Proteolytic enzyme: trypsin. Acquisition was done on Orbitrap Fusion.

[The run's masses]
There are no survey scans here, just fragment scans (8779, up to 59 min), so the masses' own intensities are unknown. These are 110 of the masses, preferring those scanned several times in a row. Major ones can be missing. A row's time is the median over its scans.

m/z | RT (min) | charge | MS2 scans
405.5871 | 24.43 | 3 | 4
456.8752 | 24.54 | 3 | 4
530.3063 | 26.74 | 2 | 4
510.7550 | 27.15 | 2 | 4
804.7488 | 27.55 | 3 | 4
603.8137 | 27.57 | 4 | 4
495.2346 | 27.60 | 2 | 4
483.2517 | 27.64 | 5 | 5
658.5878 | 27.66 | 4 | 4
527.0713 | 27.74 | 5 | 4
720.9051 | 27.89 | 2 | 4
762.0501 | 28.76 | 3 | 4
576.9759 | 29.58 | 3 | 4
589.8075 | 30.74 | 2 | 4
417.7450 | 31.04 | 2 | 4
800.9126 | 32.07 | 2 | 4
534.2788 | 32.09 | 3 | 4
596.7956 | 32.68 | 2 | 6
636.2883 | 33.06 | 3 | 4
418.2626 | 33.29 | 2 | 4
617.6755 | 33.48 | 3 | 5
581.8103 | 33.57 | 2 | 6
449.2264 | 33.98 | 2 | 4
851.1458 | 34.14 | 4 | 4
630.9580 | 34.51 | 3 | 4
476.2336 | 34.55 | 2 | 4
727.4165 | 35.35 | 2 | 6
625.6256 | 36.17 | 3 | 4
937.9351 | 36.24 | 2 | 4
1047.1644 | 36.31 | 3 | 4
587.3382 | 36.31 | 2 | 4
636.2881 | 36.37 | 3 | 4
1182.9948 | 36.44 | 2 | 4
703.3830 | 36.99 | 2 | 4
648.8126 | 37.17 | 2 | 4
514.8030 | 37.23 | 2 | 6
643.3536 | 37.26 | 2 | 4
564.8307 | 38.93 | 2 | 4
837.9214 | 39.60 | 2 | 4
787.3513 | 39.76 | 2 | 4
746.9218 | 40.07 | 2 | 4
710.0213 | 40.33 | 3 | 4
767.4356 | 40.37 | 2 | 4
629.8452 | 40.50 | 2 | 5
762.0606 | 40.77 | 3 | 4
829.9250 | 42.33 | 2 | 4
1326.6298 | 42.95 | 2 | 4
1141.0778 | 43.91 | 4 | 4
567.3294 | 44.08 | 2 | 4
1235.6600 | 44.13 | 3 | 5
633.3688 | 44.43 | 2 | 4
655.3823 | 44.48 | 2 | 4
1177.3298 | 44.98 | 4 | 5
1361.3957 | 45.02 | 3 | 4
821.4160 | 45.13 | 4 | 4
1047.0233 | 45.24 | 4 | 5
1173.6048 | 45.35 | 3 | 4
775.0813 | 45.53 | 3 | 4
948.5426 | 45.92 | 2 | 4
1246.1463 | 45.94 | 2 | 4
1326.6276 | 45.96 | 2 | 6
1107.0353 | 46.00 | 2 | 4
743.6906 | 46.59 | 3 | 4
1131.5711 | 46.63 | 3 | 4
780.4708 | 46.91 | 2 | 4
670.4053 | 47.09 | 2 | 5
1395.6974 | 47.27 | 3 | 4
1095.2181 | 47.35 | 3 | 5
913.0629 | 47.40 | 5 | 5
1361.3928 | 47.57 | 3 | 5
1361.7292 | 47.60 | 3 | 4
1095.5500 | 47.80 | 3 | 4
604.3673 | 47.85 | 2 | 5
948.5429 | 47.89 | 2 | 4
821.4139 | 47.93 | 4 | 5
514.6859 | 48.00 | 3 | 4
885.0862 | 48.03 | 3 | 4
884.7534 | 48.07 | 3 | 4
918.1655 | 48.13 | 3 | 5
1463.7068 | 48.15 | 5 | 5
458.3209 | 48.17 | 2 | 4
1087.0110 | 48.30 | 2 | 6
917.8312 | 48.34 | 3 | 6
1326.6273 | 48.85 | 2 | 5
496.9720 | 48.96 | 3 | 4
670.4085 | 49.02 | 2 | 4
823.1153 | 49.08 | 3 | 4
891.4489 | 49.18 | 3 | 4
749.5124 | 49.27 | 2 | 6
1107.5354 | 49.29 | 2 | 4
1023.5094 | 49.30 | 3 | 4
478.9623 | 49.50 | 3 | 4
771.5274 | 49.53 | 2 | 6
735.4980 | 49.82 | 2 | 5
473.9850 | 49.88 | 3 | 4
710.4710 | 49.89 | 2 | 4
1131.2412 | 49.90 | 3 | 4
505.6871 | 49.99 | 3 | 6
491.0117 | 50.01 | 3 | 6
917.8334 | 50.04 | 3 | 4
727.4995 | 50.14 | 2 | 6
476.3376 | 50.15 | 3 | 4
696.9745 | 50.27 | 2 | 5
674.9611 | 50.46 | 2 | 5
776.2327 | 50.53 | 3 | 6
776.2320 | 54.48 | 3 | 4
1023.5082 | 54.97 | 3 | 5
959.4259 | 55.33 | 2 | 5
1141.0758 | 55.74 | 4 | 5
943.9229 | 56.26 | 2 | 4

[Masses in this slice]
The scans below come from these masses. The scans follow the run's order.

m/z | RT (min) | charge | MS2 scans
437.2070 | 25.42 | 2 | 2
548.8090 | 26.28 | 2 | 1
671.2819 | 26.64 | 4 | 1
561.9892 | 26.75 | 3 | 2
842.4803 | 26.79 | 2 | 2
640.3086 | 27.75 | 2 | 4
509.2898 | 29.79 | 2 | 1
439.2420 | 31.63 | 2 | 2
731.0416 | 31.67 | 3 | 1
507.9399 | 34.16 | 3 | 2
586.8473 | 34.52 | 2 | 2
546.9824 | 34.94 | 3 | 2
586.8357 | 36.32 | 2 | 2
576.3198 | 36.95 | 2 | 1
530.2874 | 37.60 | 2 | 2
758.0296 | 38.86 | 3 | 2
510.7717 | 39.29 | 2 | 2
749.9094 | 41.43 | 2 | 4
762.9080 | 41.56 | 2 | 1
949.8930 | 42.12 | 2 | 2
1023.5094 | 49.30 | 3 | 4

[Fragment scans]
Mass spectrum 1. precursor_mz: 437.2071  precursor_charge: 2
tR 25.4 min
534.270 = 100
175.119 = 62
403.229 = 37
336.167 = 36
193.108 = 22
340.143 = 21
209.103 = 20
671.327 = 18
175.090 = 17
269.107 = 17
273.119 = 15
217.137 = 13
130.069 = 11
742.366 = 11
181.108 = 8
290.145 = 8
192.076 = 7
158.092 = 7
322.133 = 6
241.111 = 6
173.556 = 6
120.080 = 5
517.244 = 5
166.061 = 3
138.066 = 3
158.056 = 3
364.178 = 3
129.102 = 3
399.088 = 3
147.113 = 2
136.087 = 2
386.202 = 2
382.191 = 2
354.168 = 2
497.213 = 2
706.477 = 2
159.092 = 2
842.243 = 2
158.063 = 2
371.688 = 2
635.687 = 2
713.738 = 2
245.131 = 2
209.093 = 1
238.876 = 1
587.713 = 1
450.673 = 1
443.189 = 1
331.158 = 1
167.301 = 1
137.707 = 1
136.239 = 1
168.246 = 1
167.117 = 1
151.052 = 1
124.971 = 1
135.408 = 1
Best hit: MAHMIDR
ID confidence: high
Ion assignments: y1 at 175.119 | y2 at 290.145 | y3 at 403.229 | y4 at 534.270 | y5 at 671.327 | y5++ at 336.167 | y6 at 742.366 | y6++ at 371.688 | b3 at 340.143 | y1-NH3 at 158.092 | y2-NH3 at 273.119 | y3-NH3 at 386.202 | y4-NH3 at 517.244 | b3-H2O at 322.133 | a2 at 175.090 | internal-AH-CO at 181.108 | internal-AH at 209.103 | internal-MI-CO at 217.137 | internal-HM-CO at 241.111 | internal-MI at 245.131 | internal-HM at 269.107 | internal-HMI at 382.191 | internal-HMID at 497.213

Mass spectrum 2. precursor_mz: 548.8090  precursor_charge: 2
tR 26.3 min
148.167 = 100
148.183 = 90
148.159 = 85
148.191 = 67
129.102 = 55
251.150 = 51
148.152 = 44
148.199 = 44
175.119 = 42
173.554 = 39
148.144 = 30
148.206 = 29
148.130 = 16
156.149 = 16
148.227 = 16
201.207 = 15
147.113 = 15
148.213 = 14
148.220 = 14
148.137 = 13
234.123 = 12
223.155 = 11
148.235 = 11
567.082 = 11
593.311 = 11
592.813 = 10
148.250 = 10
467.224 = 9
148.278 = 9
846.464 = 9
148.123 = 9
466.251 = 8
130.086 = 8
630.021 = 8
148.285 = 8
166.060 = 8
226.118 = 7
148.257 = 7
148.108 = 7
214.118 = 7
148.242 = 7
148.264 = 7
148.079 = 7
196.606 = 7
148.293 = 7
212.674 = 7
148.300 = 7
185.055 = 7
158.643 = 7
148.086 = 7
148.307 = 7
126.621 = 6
Best hit: unassigned

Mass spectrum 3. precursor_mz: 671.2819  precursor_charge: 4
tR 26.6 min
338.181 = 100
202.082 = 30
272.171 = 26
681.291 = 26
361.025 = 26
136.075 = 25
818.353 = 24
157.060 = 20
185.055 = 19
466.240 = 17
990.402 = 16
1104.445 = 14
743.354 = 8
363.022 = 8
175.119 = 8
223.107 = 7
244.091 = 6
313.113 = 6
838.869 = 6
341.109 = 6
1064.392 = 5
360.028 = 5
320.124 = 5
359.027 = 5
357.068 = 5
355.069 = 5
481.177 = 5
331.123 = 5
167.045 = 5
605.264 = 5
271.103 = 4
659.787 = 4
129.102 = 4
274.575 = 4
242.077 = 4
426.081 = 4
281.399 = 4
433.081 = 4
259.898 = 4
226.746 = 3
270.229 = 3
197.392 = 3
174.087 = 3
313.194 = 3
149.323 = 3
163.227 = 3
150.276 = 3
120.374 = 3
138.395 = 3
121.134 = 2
Best hit: SNSSYSNEHGSDVTLNGDHNNDYR
ID confidence: fairly high
Ion assignments: y1 at 175.119 | y2 at 338.181 | y5 at 681.291 | y6 at 818.353 | y8 at 990.402 | y9 at 1104.445 | y11++ at 659.787 | y15++ at 838.869 | y16+++ at 605.264 | b2 at 202.082 | b2-NH3 at 185.055 | b3-H2O at 271.103 | a2 at 174.087 | internal-NE at 244.091 | internal-SNE-H2O at 313.113 | internal-SNE at 331.123 | internal-DHNN at 481.177 | Y immonium at 136.075

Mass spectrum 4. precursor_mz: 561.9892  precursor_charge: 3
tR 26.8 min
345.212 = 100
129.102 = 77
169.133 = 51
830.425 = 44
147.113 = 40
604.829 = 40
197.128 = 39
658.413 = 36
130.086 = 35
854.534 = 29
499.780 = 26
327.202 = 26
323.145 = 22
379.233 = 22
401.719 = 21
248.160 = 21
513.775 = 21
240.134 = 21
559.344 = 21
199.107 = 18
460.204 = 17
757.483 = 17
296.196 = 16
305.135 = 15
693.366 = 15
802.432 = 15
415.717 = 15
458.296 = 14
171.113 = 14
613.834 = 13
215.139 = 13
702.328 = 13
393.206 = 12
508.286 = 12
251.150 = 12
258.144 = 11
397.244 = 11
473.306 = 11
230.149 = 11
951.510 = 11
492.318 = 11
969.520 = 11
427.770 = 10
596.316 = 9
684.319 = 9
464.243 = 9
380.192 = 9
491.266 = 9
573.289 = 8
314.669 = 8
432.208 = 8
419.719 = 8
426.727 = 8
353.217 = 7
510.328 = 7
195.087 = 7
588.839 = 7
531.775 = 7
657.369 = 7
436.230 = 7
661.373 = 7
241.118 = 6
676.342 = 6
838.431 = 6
Best hit: KEIHGQHPVVTLPTK
ID confidence: high
Ion assignments: y1 at 147.113 | y2 at 248.160 | y3 at 345.212 | y4 at 458.296 | y5 at 559.344 | y6 at 658.413 | y7 at 757.483 | y8 at 854.534 | y8++ at 427.770 | y11++ at 588.839 | y12++ at 657.369 | b2 at 258.144 | b4 at 508.286 | b6 at 693.366 | b7 at 830.425 | b7++ at 415.717 | b8++ at 464.243 | b9++ at 513.775 | b11++ at 613.834 | y1-H2O at 129.102 | y1-NH3 at 130.086 | y3-H2O at 327.202 | b2-H2O at 240.134 | b2-NH3 at 241.118 | b3-H2O at 353.217 | b4-NH3 at 491.266 | b6-NH3 at 676.342 | b11-H2O++ at 604.829 | b12-H2O++ at 661.373 | a2 at 230.149 | a7 at 802.432 | internal-PV-CO at 169.133 | internal-PT-CO at 171.113 | internal-HG at 195.087 | internal-PV at 197.128 | internal-PT at 199.107 | internal-TL at 215.139 | internal-IH at 251.150 | internal-PVV at 296.196 | internal-HGQ at 323.145 | internal-EIH at 380.192 | internal-PVVT at 397.244 | internal-IHGQ at 436.230 | internal-HGQH at 460.204 | internal-PVVTL at 510.328

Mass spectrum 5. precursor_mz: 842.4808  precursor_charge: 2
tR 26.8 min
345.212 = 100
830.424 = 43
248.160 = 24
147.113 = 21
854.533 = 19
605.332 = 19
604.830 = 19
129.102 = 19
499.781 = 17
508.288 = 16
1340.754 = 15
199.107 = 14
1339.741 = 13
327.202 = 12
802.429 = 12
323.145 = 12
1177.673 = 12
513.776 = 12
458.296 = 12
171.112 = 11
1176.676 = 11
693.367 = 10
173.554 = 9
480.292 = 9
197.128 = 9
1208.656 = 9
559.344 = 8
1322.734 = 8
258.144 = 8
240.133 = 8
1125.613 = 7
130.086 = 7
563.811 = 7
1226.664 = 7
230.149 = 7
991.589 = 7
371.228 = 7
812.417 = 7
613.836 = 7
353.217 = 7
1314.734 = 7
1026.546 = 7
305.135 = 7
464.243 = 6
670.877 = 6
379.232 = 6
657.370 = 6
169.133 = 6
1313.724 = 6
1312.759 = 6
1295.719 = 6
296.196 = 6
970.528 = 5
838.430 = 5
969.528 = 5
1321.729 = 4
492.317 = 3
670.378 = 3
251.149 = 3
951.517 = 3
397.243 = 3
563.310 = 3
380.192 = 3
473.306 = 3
Same neutral mass as scan 4, at another charge and at about the same time. The peaks in common include that scan's b11++, y1, y2, y3, y4, y5, y8 and y12++.
Best hit: KEIHGQHPVVTLPTK
ID confidence: high
Ion assignments: y1 at 147.113 | y2 at 248.160 | y3 at 345.212 | y4 at 458.296 | y5 at 559.344 | y8 at 854.533 | y9 at 991.589 | y11 at 1176.676 | y12 at 1313.724 | y12++ at 657.370 | b2 at 258.144 | b3 at 371.228 | b4 at 508.288 | b6 at 693.367 | b7 at 830.424 | b8++ at 464.243 | b9 at 1026.546 | b9++ at 513.776 | b10 at 1125.613 | b10++ at 563.310 | b11 at 1226.664 | b11++ at 613.836 | b12 at 1339.741 | b12++ at 670.378 | y1-H2O at 129.102 | y1-NH3 at 130.086 | y3-H2O at 327.202 | y12-H2O at 1295.719 | b2-H2O at 240.133 | b3-H2O at 353.217 | b7-H2O at 812.417 | b11-H2O at 1208.656 | b11-H2O++ at 604.830 | b12-H2O at 1321.729 | a2 at 230.149 | a4 at 480.292 | a7 at 802.429 | internal-PV-CO at 169.133 | internal-PT-CO at 171.112 | internal-PV at 197.128 | internal-PT at 199.107 | internal-IH at 251.149 | internal-PVV at 296.196 | internal-HGQ at 323.145 | internal-EIH at 380.192 | internal-PVVT at 397.243 | b11-H2O++ iso1 at 605.332 | y11 iso1 at 1177.673 | y12 iso1 at 1314.734 | b12 iso1 at 1340.754

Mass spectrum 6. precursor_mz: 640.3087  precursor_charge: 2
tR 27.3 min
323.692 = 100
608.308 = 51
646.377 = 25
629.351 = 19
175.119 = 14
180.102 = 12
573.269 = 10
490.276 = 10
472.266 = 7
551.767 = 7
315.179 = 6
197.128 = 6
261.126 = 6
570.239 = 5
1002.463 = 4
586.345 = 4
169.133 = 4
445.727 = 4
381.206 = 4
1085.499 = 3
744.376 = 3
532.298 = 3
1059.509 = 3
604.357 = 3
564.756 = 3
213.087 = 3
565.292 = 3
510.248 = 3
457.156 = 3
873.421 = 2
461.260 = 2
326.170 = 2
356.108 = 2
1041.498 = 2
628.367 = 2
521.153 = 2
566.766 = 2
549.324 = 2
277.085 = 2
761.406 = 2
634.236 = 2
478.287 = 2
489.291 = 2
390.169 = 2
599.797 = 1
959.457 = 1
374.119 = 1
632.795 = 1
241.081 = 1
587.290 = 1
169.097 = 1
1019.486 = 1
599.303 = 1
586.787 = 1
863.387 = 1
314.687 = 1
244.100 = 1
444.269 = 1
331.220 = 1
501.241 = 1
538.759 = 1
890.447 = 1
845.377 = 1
Best hit: LM(ox)EEDPAFRR
ID confidence: high
Ion assignments: y1 at 175.119 | y2 at 331.220 | y3 at 478.287 | y4 at 549.324 | y5 at 646.377 | y5++ at 323.692 | y6 at 761.406 | y6++ at 381.206 | y7 at 890.447 | y7++ at 445.727 | y8 at 1019.486 | y8++ at 510.248 | b2 at 261.126 | b3 at 390.169 | b5 at 634.236 | y3-NH3 at 461.260 | y4-NH3 at 532.298 | y5-NH3 at 629.351 | y5-NH3++ at 315.179 | y6-NH3 at 744.376 | y7-NH3 at 873.421 | y8-NH3 at 1002.463 | y8-H2O++ at 501.241 | b2-CH4SO at 197.128 | b3-CH4SO at 326.170 | b5-CH4SO at 570.239 | b9-CH4SO at 1041.498 | prec-CH4SO++ at 608.308 | internal-PA at 169.097 | internal-DP at 213.087 | internal-M(ox)E at 277.085 | internal-EED-H2O at 356.108 | internal-EED at 374.119 | internal-PAFR at 472.266 | internal-M(ox)EED at 521.153

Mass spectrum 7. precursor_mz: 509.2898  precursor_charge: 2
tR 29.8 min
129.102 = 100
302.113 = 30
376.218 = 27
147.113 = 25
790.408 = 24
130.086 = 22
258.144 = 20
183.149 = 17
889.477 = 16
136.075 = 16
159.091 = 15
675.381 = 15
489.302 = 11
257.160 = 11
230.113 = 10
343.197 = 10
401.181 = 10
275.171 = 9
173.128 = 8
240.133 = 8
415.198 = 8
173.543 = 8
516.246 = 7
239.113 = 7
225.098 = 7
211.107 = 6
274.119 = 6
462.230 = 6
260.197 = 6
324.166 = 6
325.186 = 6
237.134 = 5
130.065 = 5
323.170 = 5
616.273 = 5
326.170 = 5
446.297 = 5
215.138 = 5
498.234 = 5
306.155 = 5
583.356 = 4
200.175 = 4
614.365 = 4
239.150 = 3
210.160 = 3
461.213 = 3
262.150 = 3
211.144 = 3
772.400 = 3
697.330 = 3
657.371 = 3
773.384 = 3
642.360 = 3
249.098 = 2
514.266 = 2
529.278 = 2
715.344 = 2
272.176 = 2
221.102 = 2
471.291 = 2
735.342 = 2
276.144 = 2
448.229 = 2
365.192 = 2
Best hit: KVDWLTQK
ID confidence: high
Ion assignments: y1 at 147.113 | y2 at 275.171 | y3 at 376.218 | y4 at 489.302 | y5 at 675.381 | y6 at 790.408 | y7 at 889.477 | b3 at 343.197 | b4 at 529.278 | b5 at 642.360 | y1-H2O at 129.102 | y1-NH3 at 130.086 | y2-H2O at 257.160 | y2-NH3 at 258.144 | y4-H2O at 471.291 | y5-H2O at 657.371 | y6-H2O at 772.400 | y6-NH3 at 773.384 | b2-H2O at 210.160 | b2-NH3 at 211.144 | b3-H2O at 325.186 | b3-NH3 at 326.170 | a2 at 200.175 | a5 at 614.365 | internal-VDW at 401.181 | internal-DWL at 415.198 | internal-VDWL at 514.266 | internal-DWLT at 516.246 | W immonium at 159.091

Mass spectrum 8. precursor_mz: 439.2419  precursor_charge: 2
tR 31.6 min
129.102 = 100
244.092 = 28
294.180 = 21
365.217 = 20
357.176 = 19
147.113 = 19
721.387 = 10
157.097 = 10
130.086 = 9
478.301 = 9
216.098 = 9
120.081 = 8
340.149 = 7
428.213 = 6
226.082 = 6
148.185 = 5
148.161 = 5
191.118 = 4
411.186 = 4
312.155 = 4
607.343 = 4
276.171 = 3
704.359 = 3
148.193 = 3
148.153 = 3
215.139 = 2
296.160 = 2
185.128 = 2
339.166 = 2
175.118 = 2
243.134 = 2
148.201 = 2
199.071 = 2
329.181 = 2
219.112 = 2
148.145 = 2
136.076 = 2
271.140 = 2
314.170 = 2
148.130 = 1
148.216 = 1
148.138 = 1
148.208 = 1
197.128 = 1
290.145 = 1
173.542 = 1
Best hit: GVNEIAFK
ID confidence: high
Ion assignments: y1 at 147.113 | y2 at 294.180 | y3 at 365.217 | y4 at 478.301 | y5 at 607.343 | y6 at 721.387 | b2 at 157.097 | b3 at 271.140 | y1-NH3 at 130.086 | y2-H2O at 276.171 | y6-NH3 at 704.359 | a2 at 129.102 | internal-IA at 185.128 | internal-AF-CO at 191.118 | internal-EI-CO at 215.139 | internal-NE-CO at 216.098 | internal-AF at 219.112 | internal-NE-H2O at 226.082 | internal-EI at 243.134 | internal-NE at 244.092 | internal-EIA-H2O at 296.160 | internal-EIA at 314.170 | internal-NEI-H2O at 339.166 | internal-NEI at 357.176 | internal-NEIA at 428.213 | F immonium at 120.081

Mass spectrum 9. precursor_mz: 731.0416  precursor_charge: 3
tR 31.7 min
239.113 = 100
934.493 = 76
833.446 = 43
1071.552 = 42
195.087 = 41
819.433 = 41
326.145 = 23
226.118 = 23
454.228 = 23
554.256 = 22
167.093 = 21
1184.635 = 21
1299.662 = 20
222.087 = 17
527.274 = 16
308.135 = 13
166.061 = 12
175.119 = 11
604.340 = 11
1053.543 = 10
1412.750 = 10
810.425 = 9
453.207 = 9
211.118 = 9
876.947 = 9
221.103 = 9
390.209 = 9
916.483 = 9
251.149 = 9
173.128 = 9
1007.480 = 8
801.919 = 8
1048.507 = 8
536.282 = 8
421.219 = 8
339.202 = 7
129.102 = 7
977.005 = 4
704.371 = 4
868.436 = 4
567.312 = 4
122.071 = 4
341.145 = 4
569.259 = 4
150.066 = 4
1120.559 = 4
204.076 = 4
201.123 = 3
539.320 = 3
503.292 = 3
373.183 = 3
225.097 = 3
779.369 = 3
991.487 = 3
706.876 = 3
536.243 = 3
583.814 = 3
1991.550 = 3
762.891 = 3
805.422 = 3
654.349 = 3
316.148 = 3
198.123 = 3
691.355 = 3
Best hit: THSIDPQLDLHTTQTLSQR
ID confidence: high
Ion assignments: y1 at 175.119 | y3 at 390.209 | y4 at 503.292 | y5 at 604.340 | y7 at 833.446 | y8 at 934.493 | y9 at 1071.552 | y9++ at 536.282 | y10 at 1184.635 | y11 at 1299.662 | y12 at 1412.750 | y12++ at 706.876 | y14++ at 819.433 | y15++ at 876.947 | y17++ at 977.005 | b2 at 239.113 | b3 at 326.145 | b5 at 554.256 | b7 at 779.369 | b9 at 1007.480 | b10 at 1120.559 | y3-NH3 at 373.183 | y8-H2O at 916.483 | y9-H2O at 1053.543 | y9-H2O++ at 527.274 | y10-H2O++ at 583.814 | y14-H2O++ at 810.425 | y15-NH3++ at 868.436 | b2-H2O at 221.103 | b3-H2O at 308.135 | b4-H2O at 421.219 | b5-H2O at 536.243 | a2 at 211.118 | internal-SI-CO at 173.128 | internal-PQ-CO at 198.123 | internal-SI at 201.123 | internal-HS at 225.097 | internal-PQ at 226.118 | internal-LH at 251.149 | internal-SID at 316.148 | internal-PQL at 339.202 | internal-DPQ at 341.145 | internal-HSID at 453.207 | internal-IDPQ at 454.228 | internal-PQLDL at 567.312 | internal-PQLDLH at 704.371

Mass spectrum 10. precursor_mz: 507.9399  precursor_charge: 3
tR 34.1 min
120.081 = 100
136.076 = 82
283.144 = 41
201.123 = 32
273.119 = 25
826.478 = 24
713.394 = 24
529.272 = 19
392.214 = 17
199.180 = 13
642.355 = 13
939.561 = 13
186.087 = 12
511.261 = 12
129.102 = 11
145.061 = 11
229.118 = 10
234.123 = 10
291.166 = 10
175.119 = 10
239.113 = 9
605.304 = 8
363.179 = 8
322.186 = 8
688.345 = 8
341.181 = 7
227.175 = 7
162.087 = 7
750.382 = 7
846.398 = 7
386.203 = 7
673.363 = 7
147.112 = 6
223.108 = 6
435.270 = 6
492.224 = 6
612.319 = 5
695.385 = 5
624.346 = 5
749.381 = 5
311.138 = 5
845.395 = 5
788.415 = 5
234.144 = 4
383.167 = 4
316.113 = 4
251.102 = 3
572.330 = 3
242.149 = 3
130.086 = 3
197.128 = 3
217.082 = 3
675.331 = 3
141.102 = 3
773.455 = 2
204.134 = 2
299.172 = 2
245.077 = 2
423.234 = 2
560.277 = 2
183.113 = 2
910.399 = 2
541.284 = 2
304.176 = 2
Best hit: FYSGQLLAIHTSGK
ID confidence: high
Ion assignments: y1 at 147.112 | y2 at 204.134 | y3 at 291.166 | y4 at 392.214 | y5 at 529.272 | y6 at 642.355 | y7 at 713.394 | y8 at 826.478 | y9 at 939.561 | b2 at 311.138 | y1-H2O at 129.102 | y1-NH3 at 130.086 | y5-H2O at 511.261 | y6-H2O at 624.346 | y7-H2O at 695.385 | a2 at 283.144 | internal-SG at 145.061 | internal-GQ at 186.087 | internal-LL-CO at 199.180 | internal-YS-CO at 223.108 | internal-LL at 227.175 | internal-HT at 239.113 | internal-QL at 242.149 | internal-YS at 251.102 | internal-SGQ at 273.119 | internal-GQL at 299.172 | internal-AIH at 322.186 | internal-HTSG at 383.167 | internal-SGQL at 386.203 | internal-AIHT at 423.234 | internal-LAIH at 435.270 | F immonium at 120.081 | Y immonium at 136.076

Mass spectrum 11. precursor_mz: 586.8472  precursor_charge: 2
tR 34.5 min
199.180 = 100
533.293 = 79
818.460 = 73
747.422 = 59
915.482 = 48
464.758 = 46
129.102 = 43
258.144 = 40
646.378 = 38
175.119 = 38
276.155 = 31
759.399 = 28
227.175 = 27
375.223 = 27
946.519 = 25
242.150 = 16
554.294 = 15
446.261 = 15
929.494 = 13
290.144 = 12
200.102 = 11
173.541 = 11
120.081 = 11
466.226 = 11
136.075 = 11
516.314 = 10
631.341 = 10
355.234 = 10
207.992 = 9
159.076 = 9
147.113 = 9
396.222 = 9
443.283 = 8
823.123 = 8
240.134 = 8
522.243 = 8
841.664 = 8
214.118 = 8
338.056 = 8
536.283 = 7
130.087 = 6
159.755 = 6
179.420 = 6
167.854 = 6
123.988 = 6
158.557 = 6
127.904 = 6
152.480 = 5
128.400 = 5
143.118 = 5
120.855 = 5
Best hit: LLQATLSAVEK
ID confidence: high
Ion assignments: y1 at 147.113 | y2 at 276.155 | y3 at 375.223 | y4 at 446.261 | y5 at 533.293 | y6 at 646.378 | y7 at 747.422 | y8 at 818.460 | y9 at 946.519 | b2 at 227.175 | b3 at 355.234 | y1-H2O at 129.102 | y1-NH3 at 130.087 | y2-H2O at 258.144 | y9-NH3 at 929.494 | y9-H2O++ at 464.758 | a2 at 199.180 | internal-SA at 159.076 | internal-QA at 200.102 | internal-LQ at 242.150

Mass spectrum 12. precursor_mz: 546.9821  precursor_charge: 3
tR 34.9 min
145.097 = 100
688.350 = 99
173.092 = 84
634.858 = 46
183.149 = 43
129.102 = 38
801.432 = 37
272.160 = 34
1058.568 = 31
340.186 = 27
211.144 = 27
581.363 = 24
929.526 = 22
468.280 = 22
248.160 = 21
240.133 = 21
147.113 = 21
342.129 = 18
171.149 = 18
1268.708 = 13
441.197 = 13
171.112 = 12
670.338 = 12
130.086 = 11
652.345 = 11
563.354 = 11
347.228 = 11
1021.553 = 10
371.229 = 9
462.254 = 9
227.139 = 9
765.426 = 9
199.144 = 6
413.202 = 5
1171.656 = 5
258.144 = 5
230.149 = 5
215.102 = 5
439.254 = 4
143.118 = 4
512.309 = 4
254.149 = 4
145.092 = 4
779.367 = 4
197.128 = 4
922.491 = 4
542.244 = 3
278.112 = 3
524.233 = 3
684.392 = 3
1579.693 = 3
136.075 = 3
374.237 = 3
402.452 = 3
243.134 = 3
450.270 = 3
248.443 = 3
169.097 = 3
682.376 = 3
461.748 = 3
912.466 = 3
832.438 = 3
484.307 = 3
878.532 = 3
Best hit: TAVVPLEKLPEDVTK
ID confidence: high
Ion assignments: y1 at 147.113 | y2 at 248.160 | y3 at 347.228 | y4 at 462.254 | y6 at 688.350 | y7 at 801.432 | y8 at 929.526 | y9 at 1058.568 | y10 at 1171.656 | y11 at 1268.708 | y11++ at 634.858 | y12++ at 684.392 | b2 at 173.092 | b3 at 272.160 | b4 at 371.229 | b5 at 468.280 | b6 at 581.363 | y1-H2O at 129.102 | y1-NH3 at 130.086 | y2-H2O at 230.149 | y6-H2O at 670.338 | b3-H2O at 254.149 | b5-H2O at 450.270 | b6-H2O at 563.354 | a2 at 145.097 | internal-AV-CO at 143.118 | internal-AV at 171.112 | internal-VV-CO at 171.149 | internal-PL-CO at 183.149 | internal-VP at 197.128 | internal-VV at 199.144 | internal-PL at 211.144 | internal-DV at 215.102 | internal-EK-H2O at 240.133 | internal-LE at 243.134 | internal-EK at 258.144 | internal-PLE at 340.186 | internal-PED at 342.129 | internal-VPLE at 439.254 | internal-PEDV at 441.197 | internal-PEDVT at 542.244

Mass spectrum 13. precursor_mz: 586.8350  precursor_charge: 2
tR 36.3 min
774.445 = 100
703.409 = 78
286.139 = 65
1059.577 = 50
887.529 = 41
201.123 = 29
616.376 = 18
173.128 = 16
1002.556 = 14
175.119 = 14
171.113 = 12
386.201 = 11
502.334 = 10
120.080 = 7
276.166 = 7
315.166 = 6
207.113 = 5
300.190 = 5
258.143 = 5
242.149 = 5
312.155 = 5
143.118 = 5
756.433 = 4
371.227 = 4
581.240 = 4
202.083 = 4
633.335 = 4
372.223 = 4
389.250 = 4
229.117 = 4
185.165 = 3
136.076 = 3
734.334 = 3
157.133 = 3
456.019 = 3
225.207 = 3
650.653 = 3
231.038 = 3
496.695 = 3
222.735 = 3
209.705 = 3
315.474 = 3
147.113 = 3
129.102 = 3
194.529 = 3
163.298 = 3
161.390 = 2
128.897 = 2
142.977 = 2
Best hit: LGDLASNIITR
ID confidence: high
Ion assignments: y1 at 175.119 | y2 at 276.166 | y3 at 389.250 | y4 at 502.334 | y5 at 616.376 | y6 at 703.409 | y7 at 774.445 | y8 at 887.529 | y9 at 1002.556 | y10 at 1059.577 | b2 at 171.113 | b3 at 286.139 | y3-NH3 at 372.223 | y7-H2O at 756.433 | a2 at 143.118 | a3 at 258.143 | internal-DL-CO at 201.123 | internal-SN at 202.083 | internal-DL at 229.117 | internal-SNI at 315.166 | internal-LASN at 386.201

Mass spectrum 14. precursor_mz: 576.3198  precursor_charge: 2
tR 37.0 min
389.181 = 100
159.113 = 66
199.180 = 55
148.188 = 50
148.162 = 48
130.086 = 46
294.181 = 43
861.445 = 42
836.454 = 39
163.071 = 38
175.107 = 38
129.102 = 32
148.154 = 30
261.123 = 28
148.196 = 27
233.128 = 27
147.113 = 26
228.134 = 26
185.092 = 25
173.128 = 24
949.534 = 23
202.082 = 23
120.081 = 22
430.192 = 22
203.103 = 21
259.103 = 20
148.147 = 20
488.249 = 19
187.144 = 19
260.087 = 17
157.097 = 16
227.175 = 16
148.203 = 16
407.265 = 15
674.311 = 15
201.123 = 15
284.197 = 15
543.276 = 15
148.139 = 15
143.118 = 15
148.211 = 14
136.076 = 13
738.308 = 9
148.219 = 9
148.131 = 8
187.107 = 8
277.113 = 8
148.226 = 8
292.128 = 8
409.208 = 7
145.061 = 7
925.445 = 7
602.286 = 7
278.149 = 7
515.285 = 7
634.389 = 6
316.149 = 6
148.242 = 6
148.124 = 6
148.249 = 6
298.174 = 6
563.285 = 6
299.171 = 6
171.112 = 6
Best hit: TTISDVQIFK
ID confidence: high
Ion assignments: y1 at 147.113 | y2 at 294.181 | y3 at 407.265 | y5 at 634.389 | y7 at 836.454 | y8 at 949.534 | b2 at 203.103 | y1-H2O at 129.102 | y1-NH3 at 130.086 | b2-H2O at 185.092 | b3-H2O at 298.174 | a2 at 175.107 | internal-ISD at 316.149 | internal-SDVQ at 430.192 | F immonium at 120.081

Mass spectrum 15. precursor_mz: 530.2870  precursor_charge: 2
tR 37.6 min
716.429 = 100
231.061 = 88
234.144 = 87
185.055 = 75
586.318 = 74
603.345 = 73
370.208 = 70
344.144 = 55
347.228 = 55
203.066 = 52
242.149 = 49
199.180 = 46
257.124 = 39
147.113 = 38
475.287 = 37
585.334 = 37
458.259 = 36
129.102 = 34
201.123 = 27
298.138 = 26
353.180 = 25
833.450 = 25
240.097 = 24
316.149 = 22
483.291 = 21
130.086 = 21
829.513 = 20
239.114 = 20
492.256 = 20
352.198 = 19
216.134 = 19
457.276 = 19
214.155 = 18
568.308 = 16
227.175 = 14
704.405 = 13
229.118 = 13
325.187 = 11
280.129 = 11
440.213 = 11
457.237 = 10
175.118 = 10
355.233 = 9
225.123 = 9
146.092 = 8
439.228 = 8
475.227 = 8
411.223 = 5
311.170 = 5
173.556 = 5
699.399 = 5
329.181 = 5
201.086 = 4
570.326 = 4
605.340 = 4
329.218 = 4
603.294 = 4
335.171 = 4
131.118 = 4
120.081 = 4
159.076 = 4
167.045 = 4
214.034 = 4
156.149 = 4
Best hit: DDLLQQISK
ID confidence: high
Ion assignments: y1 at 147.113 | y2 at 234.144 | y3 at 347.228 | y4 at 475.287 | y5 at 603.345 | y6 at 716.429 | y7 at 829.513 | b2 at 231.061 | b3 at 344.144 | y1-H2O at 129.102 | y1-NH3 at 130.086 | y2-H2O at 216.134 | y3-H2O at 329.218 | y4-H2O at 457.276 | y4-NH3 at 458.259 | y5-H2O at 585.334 | y5-NH3 at 586.318 | y6-NH3 at 699.399 | a2 at 203.066 | a3 at 316.149 | internal-LL-CO at 199.180 | internal-IS at 201.123 | internal-LQ-CO at 214.155 | internal-LL at 227.175 | internal-DL at 229.118 | internal-LQ at 242.149 | internal-QQ at 257.124 | internal-QIS-H2O at 311.170 | internal-QIS at 329.181 | internal-LLQ at 355.233 | internal-LQQ at 370.208 | internal-QQIS at 457.237 | internal-LLQQ at 483.291

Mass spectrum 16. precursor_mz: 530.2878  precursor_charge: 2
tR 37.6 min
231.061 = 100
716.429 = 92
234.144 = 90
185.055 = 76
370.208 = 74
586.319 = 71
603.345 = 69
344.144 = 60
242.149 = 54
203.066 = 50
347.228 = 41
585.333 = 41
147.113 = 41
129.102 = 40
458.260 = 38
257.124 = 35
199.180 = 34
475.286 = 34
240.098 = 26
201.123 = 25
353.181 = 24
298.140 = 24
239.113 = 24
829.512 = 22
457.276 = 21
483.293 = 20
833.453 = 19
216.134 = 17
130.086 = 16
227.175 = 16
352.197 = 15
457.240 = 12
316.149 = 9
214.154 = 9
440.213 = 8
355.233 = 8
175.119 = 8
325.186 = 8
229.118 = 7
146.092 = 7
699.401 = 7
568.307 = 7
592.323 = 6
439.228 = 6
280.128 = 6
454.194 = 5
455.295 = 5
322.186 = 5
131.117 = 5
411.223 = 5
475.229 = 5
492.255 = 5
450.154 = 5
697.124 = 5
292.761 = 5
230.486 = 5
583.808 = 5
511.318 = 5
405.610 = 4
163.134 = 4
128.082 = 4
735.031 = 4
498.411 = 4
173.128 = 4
The same precursor as scan 15 and at about the same time. Recurring here: that scan's b3, y1, y2, y3, y4, y5, y6 and y7.
Best hit: DDLLQQISK
ID confidence: high
Ion assignments: y1 at 147.113 | y2 at 234.144 | y3 at 347.228 | y4 at 475.286 | y5 at 603.345 | y6 at 716.429 | y7 at 829.512 | b2 at 231.061 | b3 at 344.144 | y1-H2O at 129.102 | y1-NH3 at 130.086 | y2-H2O at 216.134 | y4-H2O at 457.276 | y4-NH3 at 458.260 | y5-H2O at 585.333 | y5-NH3 at 586.319 | y6-NH3 at 699.401 | a2 at 203.066 | a3 at 316.149 | internal-IS-CO at 173.128 | internal-LL-CO at 199.180 | internal-IS at 201.123 | internal-LQ-CO at 214.154 | internal-LL at 227.175 | internal-DL at 229.118 | internal-LQ at 242.149 | internal-QQ at 257.124 | internal-LLQ at 355.233 | internal-LQQ at 370.208 | internal-QQIS at 457.240 | internal-LLQQ at 483.293

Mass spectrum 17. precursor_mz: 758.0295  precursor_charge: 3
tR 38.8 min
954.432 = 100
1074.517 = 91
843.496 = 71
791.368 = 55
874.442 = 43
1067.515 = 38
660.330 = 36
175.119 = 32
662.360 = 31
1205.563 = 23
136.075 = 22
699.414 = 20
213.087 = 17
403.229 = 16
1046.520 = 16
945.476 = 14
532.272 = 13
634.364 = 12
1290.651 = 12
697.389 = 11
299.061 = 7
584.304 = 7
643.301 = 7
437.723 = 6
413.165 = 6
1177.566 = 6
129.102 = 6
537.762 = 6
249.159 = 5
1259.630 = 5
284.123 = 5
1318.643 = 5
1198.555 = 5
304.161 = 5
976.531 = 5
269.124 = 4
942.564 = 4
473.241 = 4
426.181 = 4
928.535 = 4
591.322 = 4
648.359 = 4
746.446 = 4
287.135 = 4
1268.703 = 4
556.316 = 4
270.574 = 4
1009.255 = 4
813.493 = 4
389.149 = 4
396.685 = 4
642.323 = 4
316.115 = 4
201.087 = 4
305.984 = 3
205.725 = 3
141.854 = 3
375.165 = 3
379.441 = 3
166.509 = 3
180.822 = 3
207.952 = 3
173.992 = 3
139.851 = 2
Best hit: YRGLTAPDAEMLYMQEVER
ID confidence: high
Ion assignments: y1 at 175.119 | y2 at 304.161 | y3 at 403.229 | y4 at 532.272 | y5 at 660.330 | y6 at 791.368 | y7 at 954.432 | y8 at 1067.515 | y9 at 1198.555 | b5 at 591.322 | b6 at 662.360 | b8 at 874.442 | b8++ at 437.723 | b9 at 945.476 | b9++ at 473.241 | b10 at 1074.517 | b10++ at 537.762 | b11 at 1205.563 | b12 at 1318.643 | y2-NH3 at 287.135 | y5-H2O at 642.323 | y5-NH3 at 643.301 | a6 at 634.364 | a10 at 1046.520 | a11 at 1177.566 | a12 at 1290.651 | internal-AE at 201.087 | internal-PD at 213.087 | internal-APD at 284.123 | internal-DAE at 316.115 | internal-MQE at 389.149 | internal-PDAE at 413.165 | Y immonium at 136.075

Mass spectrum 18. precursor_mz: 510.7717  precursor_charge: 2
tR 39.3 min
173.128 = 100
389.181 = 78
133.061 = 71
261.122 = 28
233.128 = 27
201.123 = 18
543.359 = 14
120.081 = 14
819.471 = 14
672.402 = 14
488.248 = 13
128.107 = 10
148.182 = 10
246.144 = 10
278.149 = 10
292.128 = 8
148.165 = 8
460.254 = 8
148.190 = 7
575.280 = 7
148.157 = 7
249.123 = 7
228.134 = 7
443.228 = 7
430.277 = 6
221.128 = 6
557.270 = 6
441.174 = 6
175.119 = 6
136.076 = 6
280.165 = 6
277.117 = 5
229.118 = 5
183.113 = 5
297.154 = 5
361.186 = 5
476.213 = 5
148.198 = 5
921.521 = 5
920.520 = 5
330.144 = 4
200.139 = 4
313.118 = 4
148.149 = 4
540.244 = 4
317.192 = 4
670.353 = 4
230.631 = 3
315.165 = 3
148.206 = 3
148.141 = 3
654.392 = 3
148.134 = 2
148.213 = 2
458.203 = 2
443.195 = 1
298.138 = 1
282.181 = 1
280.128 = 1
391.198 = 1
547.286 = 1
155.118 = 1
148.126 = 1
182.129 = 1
Best hit: unassigned

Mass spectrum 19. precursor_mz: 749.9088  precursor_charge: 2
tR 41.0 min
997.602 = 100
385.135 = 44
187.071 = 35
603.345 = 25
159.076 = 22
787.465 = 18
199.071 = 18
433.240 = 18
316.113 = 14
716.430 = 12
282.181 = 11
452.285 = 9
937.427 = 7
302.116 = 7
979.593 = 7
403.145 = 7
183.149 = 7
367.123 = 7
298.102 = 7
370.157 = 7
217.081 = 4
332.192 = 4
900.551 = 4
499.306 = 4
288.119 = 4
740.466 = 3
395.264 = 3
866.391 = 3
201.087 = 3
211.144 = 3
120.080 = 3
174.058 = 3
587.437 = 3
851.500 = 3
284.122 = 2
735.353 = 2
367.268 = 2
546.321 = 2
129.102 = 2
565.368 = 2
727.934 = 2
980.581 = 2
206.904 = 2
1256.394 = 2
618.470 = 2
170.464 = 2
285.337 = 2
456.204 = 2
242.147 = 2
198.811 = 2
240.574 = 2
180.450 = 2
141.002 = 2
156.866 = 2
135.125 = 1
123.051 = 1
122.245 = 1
Best hit: DAESVPLALGLTGQK
ID confidence: high
Ion assignments: y3 at 332.192 | y4 at 433.240 | y5 at 546.321 | y6 at 603.345 | y7 at 716.430 | y8 at 787.465 | y9 at 900.551 | y10 at 997.602 | y10++ at 499.306 | b2 at 187.071 | b3 at 316.113 | b4 at 403.145 | y1-H2O at 129.102 | y10-H2O at 979.593 | y10-NH3 at 980.581 | b3-H2O at 298.102 | b4-H2O at 385.135 | a2 at 159.076 | a3 at 288.119 | internal-PL-CO at 183.149 | internal-ES-H2O at 199.071 | internal-AE at 201.087 | internal-PL at 211.144 | internal-ES at 217.081 | internal-ALG at 242.147 | internal-PLA at 282.181 | internal-PLAL at 395.264 | internal-PLALG at 452.285 | internal-PLALGL at 565.368

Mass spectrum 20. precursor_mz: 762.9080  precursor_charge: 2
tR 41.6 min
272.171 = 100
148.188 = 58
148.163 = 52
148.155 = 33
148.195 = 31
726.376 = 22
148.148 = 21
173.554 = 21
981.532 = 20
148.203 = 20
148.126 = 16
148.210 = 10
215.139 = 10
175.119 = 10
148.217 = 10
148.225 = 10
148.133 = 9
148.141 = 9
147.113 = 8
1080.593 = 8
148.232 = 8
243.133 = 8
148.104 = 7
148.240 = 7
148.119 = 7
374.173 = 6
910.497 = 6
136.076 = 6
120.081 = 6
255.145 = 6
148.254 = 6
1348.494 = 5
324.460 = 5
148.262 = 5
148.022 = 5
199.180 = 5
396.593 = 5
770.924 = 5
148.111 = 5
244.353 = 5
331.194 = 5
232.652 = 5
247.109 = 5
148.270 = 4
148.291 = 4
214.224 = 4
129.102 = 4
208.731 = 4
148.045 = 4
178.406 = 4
Best hit: EIMAVAAIPLEDPR
ID confidence: high
Ion assignments: y1 at 175.119 | y2 at 272.171 | y6 at 726.376 | y8 at 910.497 | y9 at 981.532 | y10 at 1080.593 | b2 at 243.133 | b3 at 374.173 | y2-NH3 at 255.145 | a2 at 215.139

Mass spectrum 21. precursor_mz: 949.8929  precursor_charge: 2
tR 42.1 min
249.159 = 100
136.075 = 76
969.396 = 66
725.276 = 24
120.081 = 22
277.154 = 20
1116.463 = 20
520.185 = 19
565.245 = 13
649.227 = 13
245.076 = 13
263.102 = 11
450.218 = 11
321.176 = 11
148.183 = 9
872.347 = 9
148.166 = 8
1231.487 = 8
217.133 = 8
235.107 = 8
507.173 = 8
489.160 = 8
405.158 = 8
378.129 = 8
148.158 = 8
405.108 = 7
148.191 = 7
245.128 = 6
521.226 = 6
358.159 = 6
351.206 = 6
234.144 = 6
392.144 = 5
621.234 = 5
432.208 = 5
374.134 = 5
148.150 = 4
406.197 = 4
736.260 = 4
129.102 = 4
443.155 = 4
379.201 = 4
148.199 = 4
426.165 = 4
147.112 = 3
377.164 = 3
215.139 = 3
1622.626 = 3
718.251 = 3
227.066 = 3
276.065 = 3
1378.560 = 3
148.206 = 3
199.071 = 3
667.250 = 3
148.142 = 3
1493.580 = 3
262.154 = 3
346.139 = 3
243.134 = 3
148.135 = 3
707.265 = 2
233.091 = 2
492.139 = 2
Best hit: YIEDFDFPFC(cam)DESSK
ID confidence: high
Ion assignments: y1 at 147.112 | y2 at 234.144 | y3 at 321.176 | y4 at 450.218 | y5 at 565.245 | y6 at 725.276 | y7 at 872.347 | y8 at 969.396 | y9 at 1116.463 | y10 at 1231.487 | y11 at 1378.560 | y12 at 1493.580 | y13 at 1622.626 | b2 at 277.154 | b3 at 406.197 | b4 at 521.226 | y1-H2O at 129.102 | y4-H2O at 432.208 | y6-H2O at 707.265 | a2 at 249.159 | internal-IE-CO at 215.139 | internal-FP-CO at 217.133 | internal-ED-H2O at 227.066 | internal-DF-CO at 235.107 | internal-IE at 243.134 | internal-ED at 245.076 | internal-FP at 245.128 | internal-DF at 263.102 | internal-C(cam)D at 276.065 | internal-IED at 358.159 | internal-EDF-H2O at 374.134 | internal-DFD at 378.129 | internal-EDF at 392.144 | internal-C(cam)DE at 405.108 | internal-PFC(cam) at 405.158 | internal-C(cam)DES at 492.139 | internal-EDFD at 507.173 | internal-PFC(cam)D at 520.185 | internal-PFC(cam)DE at 649.227 | internal-PFC(cam)DES at 736.260 | F immonium at 120.081 | Y immonium at 136.075

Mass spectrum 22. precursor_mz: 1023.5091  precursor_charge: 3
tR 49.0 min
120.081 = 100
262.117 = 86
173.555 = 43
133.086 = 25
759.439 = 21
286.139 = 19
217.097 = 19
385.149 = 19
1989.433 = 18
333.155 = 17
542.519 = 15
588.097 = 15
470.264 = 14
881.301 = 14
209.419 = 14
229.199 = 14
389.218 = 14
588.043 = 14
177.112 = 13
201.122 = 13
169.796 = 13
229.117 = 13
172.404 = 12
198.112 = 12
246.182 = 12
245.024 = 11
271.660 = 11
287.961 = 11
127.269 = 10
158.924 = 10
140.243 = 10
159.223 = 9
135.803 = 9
Best hit: unidentified

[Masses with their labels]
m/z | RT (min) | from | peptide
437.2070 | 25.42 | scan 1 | MAHMIDR
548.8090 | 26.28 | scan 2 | unknown
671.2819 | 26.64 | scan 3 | SNSSYSNEHGSDVTLNGDHNNDYR
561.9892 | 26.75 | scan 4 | KEIHGQHPVVTLPTK
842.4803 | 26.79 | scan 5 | KEIHGQHPVVTLPTK
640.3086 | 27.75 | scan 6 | LM(ox)EEDPAFRR
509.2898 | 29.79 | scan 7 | KVDWLTQK
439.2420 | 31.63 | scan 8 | GVNEIAFK
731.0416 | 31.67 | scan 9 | THSIDPQLDLHTTQTLSQR
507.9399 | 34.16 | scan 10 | FYSGQLLAIHTSGK
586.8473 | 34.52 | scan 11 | LLQATLSAVEK
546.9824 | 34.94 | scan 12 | TAVVPLEKLPEDVTK
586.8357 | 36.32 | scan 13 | LGDLASNIITR
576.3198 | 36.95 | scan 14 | TTISDVQIFK
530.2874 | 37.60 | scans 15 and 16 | DDLLQQISK
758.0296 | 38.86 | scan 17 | YRGLTAPDAEMLYMQEVER
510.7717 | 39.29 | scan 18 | unknown
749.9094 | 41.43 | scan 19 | DAESVPLALGLTGQK
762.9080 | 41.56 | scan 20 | EIMAVAAIPLEDPR
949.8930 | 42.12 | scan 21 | YIEDFDFPFC(cam)DESSK
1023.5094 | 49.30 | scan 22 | unknown